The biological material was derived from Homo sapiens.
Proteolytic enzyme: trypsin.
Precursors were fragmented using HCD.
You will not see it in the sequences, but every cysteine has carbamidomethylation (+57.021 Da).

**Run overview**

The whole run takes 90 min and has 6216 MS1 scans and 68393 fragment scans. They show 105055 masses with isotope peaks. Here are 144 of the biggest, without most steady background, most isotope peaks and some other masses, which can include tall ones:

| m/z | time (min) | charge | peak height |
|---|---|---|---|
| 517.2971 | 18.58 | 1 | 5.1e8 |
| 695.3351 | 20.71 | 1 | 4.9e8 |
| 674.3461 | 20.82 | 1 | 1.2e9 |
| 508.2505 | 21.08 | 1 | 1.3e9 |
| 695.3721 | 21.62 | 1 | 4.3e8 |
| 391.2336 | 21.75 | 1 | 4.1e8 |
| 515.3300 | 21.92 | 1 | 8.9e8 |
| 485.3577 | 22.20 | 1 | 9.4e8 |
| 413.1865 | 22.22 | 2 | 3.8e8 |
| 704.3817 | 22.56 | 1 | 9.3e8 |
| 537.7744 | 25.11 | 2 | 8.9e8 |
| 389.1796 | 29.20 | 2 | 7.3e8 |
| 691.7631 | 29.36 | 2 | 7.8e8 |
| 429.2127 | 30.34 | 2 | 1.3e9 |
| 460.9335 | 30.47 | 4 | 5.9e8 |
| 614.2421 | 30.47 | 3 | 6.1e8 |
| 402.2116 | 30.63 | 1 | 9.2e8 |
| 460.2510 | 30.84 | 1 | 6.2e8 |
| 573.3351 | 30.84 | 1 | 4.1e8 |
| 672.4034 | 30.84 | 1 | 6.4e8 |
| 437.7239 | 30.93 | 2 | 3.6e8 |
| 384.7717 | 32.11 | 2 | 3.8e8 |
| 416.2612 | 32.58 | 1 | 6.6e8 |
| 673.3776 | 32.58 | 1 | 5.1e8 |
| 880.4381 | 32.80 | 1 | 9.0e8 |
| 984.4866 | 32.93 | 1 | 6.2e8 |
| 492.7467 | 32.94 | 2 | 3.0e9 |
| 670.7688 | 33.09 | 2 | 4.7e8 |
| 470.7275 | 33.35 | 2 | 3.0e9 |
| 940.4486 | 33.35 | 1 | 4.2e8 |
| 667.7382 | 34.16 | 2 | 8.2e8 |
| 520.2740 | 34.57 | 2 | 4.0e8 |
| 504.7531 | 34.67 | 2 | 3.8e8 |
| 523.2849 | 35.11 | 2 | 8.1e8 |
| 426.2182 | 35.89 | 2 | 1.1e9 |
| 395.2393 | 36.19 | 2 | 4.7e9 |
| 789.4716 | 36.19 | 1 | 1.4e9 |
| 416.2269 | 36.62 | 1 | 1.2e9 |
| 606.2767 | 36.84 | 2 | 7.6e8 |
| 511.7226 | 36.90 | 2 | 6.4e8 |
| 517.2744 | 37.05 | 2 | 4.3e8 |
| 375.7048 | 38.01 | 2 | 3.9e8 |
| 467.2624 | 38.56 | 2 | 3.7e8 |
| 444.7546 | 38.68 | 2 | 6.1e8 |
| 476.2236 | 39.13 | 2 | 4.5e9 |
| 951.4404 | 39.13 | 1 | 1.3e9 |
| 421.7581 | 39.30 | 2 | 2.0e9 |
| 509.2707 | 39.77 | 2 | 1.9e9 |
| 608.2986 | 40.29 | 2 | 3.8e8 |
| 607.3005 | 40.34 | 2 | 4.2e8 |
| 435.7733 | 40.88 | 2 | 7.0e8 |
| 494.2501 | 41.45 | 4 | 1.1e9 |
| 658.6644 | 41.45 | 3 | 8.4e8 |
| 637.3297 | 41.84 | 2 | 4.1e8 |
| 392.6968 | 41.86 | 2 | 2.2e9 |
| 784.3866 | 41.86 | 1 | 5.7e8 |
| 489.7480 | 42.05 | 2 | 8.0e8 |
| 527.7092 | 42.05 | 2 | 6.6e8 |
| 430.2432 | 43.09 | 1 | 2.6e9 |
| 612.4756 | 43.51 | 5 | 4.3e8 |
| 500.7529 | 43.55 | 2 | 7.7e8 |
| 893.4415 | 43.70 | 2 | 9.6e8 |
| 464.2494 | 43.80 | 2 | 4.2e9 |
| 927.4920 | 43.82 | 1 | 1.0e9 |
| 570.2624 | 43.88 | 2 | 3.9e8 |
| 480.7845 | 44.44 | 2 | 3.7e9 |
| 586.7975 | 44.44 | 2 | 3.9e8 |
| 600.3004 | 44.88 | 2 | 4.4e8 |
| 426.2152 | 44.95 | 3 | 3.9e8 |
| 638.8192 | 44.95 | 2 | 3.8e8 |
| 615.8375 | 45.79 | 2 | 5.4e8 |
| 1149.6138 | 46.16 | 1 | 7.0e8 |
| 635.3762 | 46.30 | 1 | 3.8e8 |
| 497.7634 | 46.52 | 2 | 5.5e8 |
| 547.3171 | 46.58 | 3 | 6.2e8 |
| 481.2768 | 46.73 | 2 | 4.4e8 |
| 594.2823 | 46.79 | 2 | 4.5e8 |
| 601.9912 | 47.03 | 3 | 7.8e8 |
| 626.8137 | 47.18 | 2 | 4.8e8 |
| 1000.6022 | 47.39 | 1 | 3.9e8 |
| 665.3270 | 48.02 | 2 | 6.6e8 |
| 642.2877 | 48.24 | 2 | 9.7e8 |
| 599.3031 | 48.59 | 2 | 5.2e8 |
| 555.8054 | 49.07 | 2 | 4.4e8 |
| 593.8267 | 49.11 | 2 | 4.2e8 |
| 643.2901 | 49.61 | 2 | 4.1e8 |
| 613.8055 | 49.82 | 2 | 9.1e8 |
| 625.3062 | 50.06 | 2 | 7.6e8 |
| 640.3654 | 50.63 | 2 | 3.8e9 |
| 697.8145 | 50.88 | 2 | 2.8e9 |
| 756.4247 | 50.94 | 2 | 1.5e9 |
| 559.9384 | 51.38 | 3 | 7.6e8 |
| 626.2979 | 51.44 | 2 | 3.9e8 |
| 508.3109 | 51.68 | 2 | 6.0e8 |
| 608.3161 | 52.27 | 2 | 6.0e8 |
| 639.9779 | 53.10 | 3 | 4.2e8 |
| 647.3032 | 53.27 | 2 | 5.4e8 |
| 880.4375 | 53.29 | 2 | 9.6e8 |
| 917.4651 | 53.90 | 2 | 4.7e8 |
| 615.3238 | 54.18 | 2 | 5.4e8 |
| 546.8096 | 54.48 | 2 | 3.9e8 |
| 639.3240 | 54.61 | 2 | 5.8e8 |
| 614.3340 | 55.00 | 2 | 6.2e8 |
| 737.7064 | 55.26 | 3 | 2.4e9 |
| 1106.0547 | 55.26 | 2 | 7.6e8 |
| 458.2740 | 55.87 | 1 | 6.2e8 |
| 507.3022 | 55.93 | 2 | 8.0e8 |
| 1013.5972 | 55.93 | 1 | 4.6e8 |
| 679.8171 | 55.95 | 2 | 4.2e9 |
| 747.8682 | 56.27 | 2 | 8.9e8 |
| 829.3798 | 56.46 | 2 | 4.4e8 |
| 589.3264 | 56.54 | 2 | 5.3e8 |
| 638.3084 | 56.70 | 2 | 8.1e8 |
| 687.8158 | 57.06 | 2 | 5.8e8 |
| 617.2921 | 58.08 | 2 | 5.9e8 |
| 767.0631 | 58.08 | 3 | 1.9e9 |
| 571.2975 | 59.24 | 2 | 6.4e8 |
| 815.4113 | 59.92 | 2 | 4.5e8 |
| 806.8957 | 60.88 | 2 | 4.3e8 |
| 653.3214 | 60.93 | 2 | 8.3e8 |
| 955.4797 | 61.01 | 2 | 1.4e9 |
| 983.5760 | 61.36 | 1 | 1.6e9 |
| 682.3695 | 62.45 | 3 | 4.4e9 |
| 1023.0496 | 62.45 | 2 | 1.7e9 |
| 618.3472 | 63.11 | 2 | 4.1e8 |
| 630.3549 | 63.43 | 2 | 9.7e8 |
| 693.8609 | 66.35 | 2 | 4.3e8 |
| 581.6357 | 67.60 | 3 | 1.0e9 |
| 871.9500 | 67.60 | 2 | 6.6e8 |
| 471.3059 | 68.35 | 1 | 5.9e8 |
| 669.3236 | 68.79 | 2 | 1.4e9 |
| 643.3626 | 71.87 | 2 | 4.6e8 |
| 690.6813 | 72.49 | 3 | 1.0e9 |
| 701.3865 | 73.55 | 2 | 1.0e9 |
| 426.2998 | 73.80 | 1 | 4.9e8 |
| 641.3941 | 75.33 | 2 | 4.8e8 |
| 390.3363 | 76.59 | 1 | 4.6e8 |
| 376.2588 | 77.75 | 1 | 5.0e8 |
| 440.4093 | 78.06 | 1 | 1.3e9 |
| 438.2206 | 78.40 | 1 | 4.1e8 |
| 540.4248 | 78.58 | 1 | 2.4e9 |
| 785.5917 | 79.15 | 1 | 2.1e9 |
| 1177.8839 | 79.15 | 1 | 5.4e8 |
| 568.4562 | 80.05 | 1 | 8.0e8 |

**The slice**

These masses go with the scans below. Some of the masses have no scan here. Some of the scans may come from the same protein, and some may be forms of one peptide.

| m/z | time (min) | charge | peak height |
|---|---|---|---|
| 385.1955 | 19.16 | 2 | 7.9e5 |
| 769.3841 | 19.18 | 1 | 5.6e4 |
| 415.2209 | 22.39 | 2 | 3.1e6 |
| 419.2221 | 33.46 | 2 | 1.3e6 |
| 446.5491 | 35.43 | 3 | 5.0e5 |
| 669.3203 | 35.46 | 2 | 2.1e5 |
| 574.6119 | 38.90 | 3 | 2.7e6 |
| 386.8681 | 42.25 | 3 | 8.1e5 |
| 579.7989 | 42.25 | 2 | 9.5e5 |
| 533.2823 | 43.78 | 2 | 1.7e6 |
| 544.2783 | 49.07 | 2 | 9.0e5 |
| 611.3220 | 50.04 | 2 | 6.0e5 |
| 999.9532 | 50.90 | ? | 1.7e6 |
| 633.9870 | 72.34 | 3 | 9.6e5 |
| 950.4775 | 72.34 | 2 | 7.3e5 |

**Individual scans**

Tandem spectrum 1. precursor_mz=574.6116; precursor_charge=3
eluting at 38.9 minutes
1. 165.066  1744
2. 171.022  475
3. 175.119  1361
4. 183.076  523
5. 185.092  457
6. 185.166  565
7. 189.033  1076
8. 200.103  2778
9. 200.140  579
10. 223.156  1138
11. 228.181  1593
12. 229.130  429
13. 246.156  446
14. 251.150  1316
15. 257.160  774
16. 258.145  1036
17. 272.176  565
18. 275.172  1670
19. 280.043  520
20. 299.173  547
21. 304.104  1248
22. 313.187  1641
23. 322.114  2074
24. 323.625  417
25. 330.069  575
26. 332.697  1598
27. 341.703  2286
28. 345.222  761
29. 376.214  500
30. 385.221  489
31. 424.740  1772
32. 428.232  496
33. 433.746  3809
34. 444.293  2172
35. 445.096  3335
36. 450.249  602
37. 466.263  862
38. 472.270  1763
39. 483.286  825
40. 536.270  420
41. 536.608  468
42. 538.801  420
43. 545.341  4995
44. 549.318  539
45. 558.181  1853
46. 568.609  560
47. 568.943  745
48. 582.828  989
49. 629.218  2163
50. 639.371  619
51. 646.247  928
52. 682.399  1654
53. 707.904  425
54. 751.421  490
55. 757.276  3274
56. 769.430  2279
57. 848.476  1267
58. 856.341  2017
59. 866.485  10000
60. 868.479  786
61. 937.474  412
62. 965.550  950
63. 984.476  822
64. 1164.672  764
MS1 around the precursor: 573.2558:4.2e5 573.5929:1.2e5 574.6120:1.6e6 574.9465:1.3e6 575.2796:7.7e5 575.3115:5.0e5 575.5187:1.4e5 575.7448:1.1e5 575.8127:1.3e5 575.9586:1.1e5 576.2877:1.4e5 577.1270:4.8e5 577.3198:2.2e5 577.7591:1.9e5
Shortlist: no reliable match

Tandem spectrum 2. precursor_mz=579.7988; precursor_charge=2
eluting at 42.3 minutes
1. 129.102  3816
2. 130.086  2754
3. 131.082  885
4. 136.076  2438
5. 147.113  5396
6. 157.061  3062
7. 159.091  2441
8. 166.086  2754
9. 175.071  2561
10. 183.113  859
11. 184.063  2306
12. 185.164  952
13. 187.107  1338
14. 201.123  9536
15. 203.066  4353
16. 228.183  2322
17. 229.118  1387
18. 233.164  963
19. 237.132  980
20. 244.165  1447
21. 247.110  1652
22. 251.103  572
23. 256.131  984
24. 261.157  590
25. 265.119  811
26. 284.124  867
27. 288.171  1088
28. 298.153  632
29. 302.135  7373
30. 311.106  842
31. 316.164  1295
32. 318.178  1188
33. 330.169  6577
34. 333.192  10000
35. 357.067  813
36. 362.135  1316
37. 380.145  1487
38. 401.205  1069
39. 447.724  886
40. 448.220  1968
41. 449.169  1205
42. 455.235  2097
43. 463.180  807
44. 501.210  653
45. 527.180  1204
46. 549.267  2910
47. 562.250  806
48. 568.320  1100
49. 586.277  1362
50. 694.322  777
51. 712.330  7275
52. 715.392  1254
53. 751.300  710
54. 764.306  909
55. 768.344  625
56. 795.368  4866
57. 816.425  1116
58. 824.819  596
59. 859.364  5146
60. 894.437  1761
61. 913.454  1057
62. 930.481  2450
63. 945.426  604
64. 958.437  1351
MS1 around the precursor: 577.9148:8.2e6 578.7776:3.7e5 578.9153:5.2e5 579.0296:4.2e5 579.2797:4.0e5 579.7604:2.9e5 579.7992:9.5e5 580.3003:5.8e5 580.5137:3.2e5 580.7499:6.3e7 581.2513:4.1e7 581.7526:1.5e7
Shortlist: {"DINTFIHGNK": "99%"}
Peak annotations: y1 +K (147.113); y2 +N (261.157); y3 +G (318.178); y4 +H (455.235); y5 +I (568.320); y6 +F (715.392); y7 +T (816.425); y8 +N (930.481); b2 +DI (229.118); y1-H2O (129.102); y1-NH3 (130.086); y8-NH3 (913.454); a2 (201.123)
Another precursor seems to contribute: SDVM(ox)YTDWK [z=2] - b2 (203.066); b3 (302.135); y2 (333.192); y3 (448.220); b4 (449.169); y4 (549.267); y5 (712.330); y6 (859.364); y7 (958.437)

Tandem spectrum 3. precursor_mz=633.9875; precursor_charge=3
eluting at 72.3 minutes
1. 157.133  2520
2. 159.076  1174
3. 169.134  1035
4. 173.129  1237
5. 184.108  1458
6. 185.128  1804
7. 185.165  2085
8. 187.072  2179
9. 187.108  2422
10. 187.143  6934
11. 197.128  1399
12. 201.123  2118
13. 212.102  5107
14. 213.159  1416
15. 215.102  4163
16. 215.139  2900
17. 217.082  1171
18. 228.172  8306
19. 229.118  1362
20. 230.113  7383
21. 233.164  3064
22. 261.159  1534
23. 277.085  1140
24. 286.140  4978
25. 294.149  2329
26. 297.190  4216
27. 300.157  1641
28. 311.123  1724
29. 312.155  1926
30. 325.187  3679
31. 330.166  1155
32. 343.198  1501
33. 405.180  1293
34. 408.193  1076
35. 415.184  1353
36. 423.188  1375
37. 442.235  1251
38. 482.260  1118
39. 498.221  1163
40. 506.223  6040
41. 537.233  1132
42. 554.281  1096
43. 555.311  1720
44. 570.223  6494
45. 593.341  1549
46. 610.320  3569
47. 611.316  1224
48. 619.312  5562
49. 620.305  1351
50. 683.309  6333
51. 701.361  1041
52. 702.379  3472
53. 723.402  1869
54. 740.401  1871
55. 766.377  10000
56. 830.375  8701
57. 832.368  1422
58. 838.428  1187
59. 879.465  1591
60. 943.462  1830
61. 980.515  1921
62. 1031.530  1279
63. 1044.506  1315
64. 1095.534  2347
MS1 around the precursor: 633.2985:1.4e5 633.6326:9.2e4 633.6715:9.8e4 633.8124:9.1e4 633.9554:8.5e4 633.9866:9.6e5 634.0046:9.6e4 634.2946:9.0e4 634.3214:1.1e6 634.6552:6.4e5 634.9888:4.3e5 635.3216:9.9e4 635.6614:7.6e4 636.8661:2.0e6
Shortlist: {"GATIVDALDTLFIM(ox)EM(ox)K": "99%"}
Peak annotations: y2 +M(ox)K (294.149); y3 +E (423.188); y3^2 (212.102); y4 +M(ox) (570.223); y5 +I (683.309); y6 +F (830.375); y7 +L (943.462); y8 +T (1044.506); b3 +GAT (230.113); b4 +I (343.198); y3-H2O (405.180); y4-CH4SO (506.223); y5-CH4SO (619.312); y6-CH4SO (766.377); y7-CH4SO (879.465); y8-CH4SO (980.515); y9-CH4SO (1095.534); b4-H2O (325.187); b7-H2O (610.320); b8-H2O (723.402); b9-H2O (838.428); internal VDA (286.140); internal DAL (300.157); internal LDT-H2O (312.155); internal LDT (330.166); internal FIM(ox) (408.193); internal DALD (415.184); internal FIM(ox)E (537.233)

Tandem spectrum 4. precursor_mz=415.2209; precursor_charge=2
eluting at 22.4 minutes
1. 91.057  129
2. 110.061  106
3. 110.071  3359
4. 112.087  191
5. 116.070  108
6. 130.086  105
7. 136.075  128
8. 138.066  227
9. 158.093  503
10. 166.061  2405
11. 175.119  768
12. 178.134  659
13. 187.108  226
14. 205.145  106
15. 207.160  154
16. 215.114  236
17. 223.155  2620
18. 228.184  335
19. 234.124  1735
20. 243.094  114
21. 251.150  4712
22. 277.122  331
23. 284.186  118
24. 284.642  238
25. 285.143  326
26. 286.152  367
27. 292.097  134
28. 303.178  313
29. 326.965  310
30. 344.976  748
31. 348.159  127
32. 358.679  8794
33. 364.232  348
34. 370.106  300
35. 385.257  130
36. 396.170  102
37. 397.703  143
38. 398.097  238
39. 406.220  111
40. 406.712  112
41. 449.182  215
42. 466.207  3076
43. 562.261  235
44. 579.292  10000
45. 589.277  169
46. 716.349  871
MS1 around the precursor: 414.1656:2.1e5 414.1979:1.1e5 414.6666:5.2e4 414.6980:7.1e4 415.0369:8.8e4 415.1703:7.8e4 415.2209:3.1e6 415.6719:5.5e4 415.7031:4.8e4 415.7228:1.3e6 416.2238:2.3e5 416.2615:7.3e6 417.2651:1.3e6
Shortlist: {"LHIM(diox)AGR": "90%"}
Peak annotations: y1 +R (175.119); y3 +AG (303.178); y4 +M(diox) (466.207); y5 +I (579.292); y6 +H (716.349); y6^2 (358.679); b2 +LH (251.150); b3 +I (364.232); y1-NH3 (158.093); y2-NH3 (215.114); y3-NH3 (286.152); y4-NH3 (449.182); y5-NH3 (562.261); a2 (223.155); precursor-H2O^2 (406.220); precursor-NH3^2 (406.712); internal IM(diox) (277.122); internal M(diox)AG (292.097); internal IM(diox)A (348.159); Imm-H (110.071); Imm-R-NH3 (112.087)

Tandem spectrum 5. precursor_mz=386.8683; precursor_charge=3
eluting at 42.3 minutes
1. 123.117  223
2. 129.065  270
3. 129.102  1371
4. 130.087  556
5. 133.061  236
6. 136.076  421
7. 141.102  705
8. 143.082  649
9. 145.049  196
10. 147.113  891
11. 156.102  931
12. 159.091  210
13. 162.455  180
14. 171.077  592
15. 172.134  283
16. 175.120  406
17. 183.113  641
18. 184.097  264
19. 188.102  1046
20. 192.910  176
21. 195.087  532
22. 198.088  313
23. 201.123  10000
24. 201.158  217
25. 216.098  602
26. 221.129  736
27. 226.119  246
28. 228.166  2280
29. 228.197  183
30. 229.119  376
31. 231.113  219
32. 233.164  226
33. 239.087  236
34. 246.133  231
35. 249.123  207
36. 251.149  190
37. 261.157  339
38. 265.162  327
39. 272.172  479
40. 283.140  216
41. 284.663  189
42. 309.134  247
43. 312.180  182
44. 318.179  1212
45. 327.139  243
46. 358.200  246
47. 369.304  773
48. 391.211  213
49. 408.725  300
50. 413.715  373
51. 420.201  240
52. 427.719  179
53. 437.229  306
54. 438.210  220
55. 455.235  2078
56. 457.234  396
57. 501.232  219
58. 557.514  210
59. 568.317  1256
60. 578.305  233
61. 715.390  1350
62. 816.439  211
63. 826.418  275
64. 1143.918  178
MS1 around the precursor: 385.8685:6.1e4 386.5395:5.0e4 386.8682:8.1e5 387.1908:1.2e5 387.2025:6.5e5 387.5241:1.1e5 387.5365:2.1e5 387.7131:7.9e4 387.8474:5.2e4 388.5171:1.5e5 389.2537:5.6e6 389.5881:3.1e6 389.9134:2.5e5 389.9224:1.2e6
The same neutral mass as scan 2, at another charge and at about the same time. Shared peaks include scan 2's b2, y1, y2, y3, y4, y5, y6 and y7.
Shortlist: {"DINTFIHGNK": "99%"}
Peak annotations: y1 +K (147.113); y2 +N (261.157); y3 +G (318.179); y4 +H (455.235); y5 +I (568.317); y5^2 (284.663); y6 +F (715.390); y6^2 (358.200); y7 +T (816.439); y7^2 (408.725); b2 +DI (229.119); y1-H2O (129.102); y1-NH3 (130.087); y4-H2O (437.229); y4-NH3 (438.210); y8-NH3^2 (457.234); a2 (201.123); internal NT-CO (188.102); internal HG (195.087); internal NT-H2O (198.088); internal NT (216.098); internal TF-CO (221.129); internal TF-H2O (231.113); internal TF (249.123); internal IH (251.149); internal HGN (309.134)

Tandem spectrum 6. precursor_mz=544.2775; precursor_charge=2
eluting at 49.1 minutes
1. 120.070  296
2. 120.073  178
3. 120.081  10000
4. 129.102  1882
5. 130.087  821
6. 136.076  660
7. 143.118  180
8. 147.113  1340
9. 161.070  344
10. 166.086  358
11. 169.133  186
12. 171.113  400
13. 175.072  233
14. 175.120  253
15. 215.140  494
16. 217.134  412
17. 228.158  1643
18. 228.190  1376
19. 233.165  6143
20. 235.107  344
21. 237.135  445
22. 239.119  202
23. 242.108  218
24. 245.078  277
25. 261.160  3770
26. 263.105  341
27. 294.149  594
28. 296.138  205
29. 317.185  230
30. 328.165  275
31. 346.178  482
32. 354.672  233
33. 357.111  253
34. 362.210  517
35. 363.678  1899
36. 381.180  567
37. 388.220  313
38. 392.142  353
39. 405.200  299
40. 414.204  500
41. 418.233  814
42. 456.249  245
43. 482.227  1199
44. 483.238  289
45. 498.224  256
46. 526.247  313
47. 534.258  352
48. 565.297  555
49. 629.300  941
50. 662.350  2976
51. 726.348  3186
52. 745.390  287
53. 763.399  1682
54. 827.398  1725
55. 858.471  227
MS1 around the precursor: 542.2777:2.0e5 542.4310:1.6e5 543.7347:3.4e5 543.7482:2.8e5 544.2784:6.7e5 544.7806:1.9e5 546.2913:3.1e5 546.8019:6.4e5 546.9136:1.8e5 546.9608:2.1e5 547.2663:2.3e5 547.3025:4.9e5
Shortlist: {"FLTPFTSM(ox)K": "99%"}
Peak annotations: y1 +K (147.113); y2 +M(ox) (294.149); y3 +S (381.180); y4 +T (482.227); y5 +F (629.300); y6 +P (726.348); y6^2 (363.678); y7 +T (827.398); y7^2 (414.204); b2 +FL (261.160); b3 +T (362.210); y1-H2O (129.102); y1-NH3 (130.087); y3-CH4SO (317.185); y4-CH4SO (418.233); y5-CH4SO (565.297); y6-CH4SO (662.350); y6-H2O^2 (354.672); y7-CH4SO (763.399); y7-H2O^2 (405.200); a2 (233.165); internal LT (215.140); internal TPF-H2O (328.165); internal TPF (346.178); Imm-F (120.081)

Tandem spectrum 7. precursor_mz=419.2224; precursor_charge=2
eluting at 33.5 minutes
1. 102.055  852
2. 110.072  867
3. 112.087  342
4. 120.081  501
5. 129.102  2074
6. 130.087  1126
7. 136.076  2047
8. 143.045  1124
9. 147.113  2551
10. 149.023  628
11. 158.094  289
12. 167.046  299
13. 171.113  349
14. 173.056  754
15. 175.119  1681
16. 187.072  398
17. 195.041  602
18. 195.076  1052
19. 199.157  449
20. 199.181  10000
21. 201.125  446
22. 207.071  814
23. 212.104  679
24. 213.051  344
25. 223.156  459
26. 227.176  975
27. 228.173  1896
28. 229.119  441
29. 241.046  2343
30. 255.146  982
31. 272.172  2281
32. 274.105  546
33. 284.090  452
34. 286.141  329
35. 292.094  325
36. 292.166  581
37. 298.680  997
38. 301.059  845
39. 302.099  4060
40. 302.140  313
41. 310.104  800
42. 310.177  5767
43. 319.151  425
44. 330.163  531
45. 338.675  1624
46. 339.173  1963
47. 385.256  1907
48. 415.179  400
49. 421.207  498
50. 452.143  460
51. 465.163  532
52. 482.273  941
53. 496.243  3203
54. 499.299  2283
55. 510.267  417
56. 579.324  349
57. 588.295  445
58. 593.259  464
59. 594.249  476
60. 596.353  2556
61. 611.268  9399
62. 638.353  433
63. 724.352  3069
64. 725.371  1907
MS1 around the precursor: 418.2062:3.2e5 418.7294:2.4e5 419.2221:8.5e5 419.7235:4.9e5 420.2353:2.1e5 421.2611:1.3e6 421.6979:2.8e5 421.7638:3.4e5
Shortlist: {"LIDGEYK": "99%"}
Peak annotations: y1 +K (147.113); y2 +Y (310.177); y4 +GE (496.243); y5 +D (611.268); y6 +I (724.352); b2 +LI (227.176); y1-H2O (129.102); y1-NH3 (130.087); y2-H2O (292.166); y3-H2O (421.207); y5-H2O (593.259); a2 (199.181); internal DG (173.056); internal GE (187.072); internal ID-CO (201.125); internal ID (229.119); internal DGE-H2O (284.090); internal IDG (286.141); internal DGE (302.099); internal DGEY (465.163); Imm-E (102.055); Imm-Y (136.076)

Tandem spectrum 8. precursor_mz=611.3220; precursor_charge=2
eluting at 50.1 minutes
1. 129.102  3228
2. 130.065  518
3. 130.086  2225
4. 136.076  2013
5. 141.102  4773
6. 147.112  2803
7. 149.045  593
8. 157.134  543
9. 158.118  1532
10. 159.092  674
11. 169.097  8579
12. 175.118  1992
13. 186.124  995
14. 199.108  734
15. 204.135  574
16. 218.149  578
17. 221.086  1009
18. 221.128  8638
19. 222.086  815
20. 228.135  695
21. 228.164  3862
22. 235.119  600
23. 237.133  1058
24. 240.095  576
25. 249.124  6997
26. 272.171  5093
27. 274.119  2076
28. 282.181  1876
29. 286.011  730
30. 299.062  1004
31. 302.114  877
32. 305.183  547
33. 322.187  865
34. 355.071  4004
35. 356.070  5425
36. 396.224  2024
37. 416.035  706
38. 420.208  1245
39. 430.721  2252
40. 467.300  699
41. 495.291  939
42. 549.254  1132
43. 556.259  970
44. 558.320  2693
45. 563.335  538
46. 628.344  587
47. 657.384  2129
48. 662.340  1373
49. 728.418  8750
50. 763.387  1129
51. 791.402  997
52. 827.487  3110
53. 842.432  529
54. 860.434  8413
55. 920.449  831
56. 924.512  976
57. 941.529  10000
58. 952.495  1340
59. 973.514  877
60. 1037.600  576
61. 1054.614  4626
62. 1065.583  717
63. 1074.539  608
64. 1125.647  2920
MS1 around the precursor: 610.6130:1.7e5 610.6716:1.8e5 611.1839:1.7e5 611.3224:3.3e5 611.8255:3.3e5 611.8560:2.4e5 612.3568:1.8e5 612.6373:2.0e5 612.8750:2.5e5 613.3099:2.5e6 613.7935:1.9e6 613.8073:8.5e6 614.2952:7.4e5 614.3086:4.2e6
Shortlist: {"TFIPTIEDTGK": "99%"}
Peak annotations: y1 +K (147.112); y2 +G (204.135); y3 +T (305.183); y4 +D (420.208); y5 +E (549.254); y6 +I (662.340); y7 +T (763.387); y8 +P (860.434); y8^2 (430.721); y9 +I (973.514); b2 +TF (249.124); y1-H2O (129.102); y1-NH3 (130.086); y2-H2O (186.124); y8-H2O (842.432); a2 (221.128); internal PTIED (556.259)

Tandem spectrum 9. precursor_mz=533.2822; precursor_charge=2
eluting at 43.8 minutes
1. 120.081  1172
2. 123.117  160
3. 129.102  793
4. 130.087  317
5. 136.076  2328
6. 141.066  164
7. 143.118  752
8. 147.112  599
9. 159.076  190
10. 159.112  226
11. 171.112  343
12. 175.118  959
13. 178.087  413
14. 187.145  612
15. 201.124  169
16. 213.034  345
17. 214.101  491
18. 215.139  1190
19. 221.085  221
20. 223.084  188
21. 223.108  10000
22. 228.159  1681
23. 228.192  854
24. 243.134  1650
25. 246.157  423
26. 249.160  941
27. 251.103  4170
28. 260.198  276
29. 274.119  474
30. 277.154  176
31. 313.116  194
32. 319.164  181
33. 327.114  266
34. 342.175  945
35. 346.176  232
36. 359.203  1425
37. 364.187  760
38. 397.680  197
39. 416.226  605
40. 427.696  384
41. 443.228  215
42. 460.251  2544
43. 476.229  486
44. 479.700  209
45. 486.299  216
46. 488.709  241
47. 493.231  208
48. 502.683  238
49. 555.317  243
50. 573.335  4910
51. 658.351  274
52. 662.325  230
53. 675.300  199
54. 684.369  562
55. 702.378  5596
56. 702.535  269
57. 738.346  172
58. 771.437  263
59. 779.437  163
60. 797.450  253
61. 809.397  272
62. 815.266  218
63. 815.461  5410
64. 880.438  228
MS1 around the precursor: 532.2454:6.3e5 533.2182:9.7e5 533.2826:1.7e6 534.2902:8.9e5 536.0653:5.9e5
Shortlist: {"SYLEITPSR": "99%"}
Peak annotations: y1 +R (175.118); y3 +PS (359.203); y4 +T (460.251); y5 +I (573.335); y6 +E (702.378); y7 +L (815.461); b2 +SY (251.103); b3 +L (364.187); b4 +E (493.231); y3-NH3 (342.175); y4-NH3 (443.228); y6-H2O (684.369); y7-H2O (797.450); b3-H2O (346.176); a2 (223.108); internal IT-CO (187.145); internal IT (215.139); internal LE (243.134); internal YL-CO (249.160); internal YL (277.154); Imm-Y (136.076)

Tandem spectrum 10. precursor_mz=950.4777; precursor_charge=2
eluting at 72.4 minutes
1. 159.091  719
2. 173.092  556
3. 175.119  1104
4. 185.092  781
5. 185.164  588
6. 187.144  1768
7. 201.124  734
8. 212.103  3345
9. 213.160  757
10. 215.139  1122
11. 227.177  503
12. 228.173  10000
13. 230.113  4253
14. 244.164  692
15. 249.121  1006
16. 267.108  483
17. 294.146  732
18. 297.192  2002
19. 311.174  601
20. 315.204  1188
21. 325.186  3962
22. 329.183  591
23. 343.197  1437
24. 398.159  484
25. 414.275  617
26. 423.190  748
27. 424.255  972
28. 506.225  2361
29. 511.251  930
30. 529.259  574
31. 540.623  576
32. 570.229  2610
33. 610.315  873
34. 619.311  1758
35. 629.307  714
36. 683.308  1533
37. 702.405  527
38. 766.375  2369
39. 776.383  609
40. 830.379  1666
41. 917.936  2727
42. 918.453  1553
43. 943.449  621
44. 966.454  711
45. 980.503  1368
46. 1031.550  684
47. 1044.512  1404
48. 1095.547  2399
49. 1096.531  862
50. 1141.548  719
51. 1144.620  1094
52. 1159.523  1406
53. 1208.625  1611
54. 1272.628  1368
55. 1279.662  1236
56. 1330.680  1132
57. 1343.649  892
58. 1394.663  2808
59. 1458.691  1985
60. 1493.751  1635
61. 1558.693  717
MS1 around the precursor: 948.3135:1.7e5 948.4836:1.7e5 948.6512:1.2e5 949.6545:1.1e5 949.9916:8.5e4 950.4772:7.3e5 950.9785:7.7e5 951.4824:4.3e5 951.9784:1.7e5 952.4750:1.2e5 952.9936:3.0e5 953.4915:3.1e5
The same neutral mass as scan 3, in a different charge state and at about the same time. Recurring here: that scan's b4, y2, y3, y4, y5, y6, y7 and y8.
Shortlist: {"GATIVDALDTLFIM(ox)EM(ox)K": "99%"}
Peak annotations: y2 +M(ox)K (294.146); y3 +E (423.190); y4 +M(ox) (570.229); y5 +I (683.308); y6 +F (830.379); y7 +L (943.449); y8 +T (1044.512); y9 +D (1159.523); y10 +L (1272.628); y11 +A (1343.649); y12 +D (1458.691); b3 +GAT (230.113); b4 +I (343.197); y4-CH4SO (506.225); y5-CH4SO (619.311); y6-CH4SO (766.375); y9-H2O (1141.548); y10-CH4SO (1208.625); y11-CH4SO (1279.662); y13-CH4SO (1493.751); b3-H2O (212.103); b4-H2O (325.186); b5-H2O (424.255); b7-H2O (610.315); a4 (315.204)

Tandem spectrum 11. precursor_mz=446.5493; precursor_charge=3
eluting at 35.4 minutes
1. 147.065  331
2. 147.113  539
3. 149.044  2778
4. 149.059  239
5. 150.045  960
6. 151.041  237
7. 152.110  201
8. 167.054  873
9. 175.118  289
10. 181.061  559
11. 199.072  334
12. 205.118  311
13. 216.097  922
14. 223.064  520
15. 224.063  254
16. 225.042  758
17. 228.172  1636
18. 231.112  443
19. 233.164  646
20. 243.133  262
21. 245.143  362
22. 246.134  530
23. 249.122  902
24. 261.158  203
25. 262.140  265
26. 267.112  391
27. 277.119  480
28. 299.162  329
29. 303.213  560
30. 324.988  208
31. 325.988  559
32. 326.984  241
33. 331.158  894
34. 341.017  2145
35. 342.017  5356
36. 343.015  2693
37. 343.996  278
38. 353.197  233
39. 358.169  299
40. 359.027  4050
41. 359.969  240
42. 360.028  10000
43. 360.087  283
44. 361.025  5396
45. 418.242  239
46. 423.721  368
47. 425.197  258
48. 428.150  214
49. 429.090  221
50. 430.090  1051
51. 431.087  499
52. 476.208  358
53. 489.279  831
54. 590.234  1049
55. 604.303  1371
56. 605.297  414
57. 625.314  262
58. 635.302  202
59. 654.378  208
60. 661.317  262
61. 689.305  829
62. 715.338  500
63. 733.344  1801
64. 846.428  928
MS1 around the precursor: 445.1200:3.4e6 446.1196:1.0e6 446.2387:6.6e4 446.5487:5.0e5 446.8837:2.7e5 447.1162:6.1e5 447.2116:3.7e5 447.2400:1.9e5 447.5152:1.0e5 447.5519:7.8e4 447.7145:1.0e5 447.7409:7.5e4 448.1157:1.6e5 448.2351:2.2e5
Shortlist: {"SQEFLEDADRK": "99%"}
Peak annotations: y1 +K (147.113); y2 +R (303.213); y2^2 (152.110); y3 +D (418.242); y4 +A (489.279); y4^2 (245.143); y5 +D (604.303); y6 +E (733.344); y7 +L (846.428); y7^2 (423.721); b2 +SQ (216.097); b5 +EFL (605.297); y6-H2O (715.338); y6-H2O^2 (358.169); b2-NH3 (199.072)

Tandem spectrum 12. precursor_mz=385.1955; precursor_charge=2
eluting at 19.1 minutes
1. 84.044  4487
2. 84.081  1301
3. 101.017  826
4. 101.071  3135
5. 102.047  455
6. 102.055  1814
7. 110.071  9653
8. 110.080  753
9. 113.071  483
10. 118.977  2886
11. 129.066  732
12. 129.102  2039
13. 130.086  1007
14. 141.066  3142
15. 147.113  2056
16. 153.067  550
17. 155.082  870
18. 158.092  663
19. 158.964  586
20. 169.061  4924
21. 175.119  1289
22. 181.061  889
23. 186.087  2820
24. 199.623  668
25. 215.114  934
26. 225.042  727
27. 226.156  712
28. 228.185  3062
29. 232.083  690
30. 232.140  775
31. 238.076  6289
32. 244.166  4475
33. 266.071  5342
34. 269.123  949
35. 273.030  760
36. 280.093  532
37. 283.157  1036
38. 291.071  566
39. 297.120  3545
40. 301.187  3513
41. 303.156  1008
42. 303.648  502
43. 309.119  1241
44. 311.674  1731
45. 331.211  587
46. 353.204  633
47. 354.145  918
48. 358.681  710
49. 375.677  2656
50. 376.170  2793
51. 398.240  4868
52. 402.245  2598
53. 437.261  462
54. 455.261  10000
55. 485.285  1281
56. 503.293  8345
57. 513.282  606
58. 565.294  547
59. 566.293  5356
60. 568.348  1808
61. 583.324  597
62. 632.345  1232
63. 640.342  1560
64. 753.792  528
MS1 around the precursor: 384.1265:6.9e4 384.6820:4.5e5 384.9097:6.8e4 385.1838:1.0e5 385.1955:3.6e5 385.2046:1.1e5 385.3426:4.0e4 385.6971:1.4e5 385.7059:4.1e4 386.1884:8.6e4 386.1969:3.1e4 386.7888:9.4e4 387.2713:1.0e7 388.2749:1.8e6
Shortlist: {"EGQGPGPK": "99%"}
Peak annotations: y1 +K (147.113); y2 +P (244.166); y3 +G (301.187); y4 +P (398.240); y4^2 (199.623); y5 +G (455.261); y6 +Q (583.324); y7 +G (640.342); y1-H2O (129.102); y1-NH3 (130.086); y2-H2O (226.156); y6-NH3 (566.293); b2-H2O (169.061); b3-H2O (297.120); a1 (102.055); Imm-E-H2O (84.044); Imm-K-NH3 (84.081); Imm-Q (101.071)

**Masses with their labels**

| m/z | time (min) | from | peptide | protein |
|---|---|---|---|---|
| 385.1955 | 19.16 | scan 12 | EGQGPGPK | PCOLCE |
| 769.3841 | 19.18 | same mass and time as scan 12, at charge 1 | EGQGPGPK | PCOLCE |
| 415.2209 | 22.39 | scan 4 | LHIM(diox)AGR | HPX (or a close relative) |
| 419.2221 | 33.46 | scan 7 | LIDGEYK | ITIH5 |
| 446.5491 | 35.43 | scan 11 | SQEFLEDADRK | VCAM1 |
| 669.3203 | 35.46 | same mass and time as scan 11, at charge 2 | SQEFLEDADRK | VCAM1 |
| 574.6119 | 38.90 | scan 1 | no label | - |
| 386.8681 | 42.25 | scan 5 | DINTFIHGNK | ANG |
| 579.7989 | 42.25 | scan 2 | DINTFIHGNK | ANG |
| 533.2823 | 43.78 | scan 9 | SYLEITPSR | ITIH5 |
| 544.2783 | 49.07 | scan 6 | FLTPFTSM(ox)K | ITIH5 |
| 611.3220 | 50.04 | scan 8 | TFIPTIEDTGK | VCAM1 |
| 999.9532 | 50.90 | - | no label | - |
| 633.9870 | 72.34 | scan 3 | GATIVDALDTLFIM(ox)EM(ox)K | MAN1A1 |
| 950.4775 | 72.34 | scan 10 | GATIVDALDTLFIM(ox)EM(ox)K | MAN1A1 |

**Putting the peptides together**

- Scans 6, 7 and 9: 3 peptides of Inter-alpha-trypsin inhibitor heavy chain H5 (ITIH5, Q86UX2). These scans cover residues 614-622, 754-762 and 914-920 of its 942 residues.
- Scans 8 and 11: 2 peptides of Vascular cell adhesion protein 1 (VCAM1, P19320). These scans cover residues 161-171 and 469-479 of its 739 residues.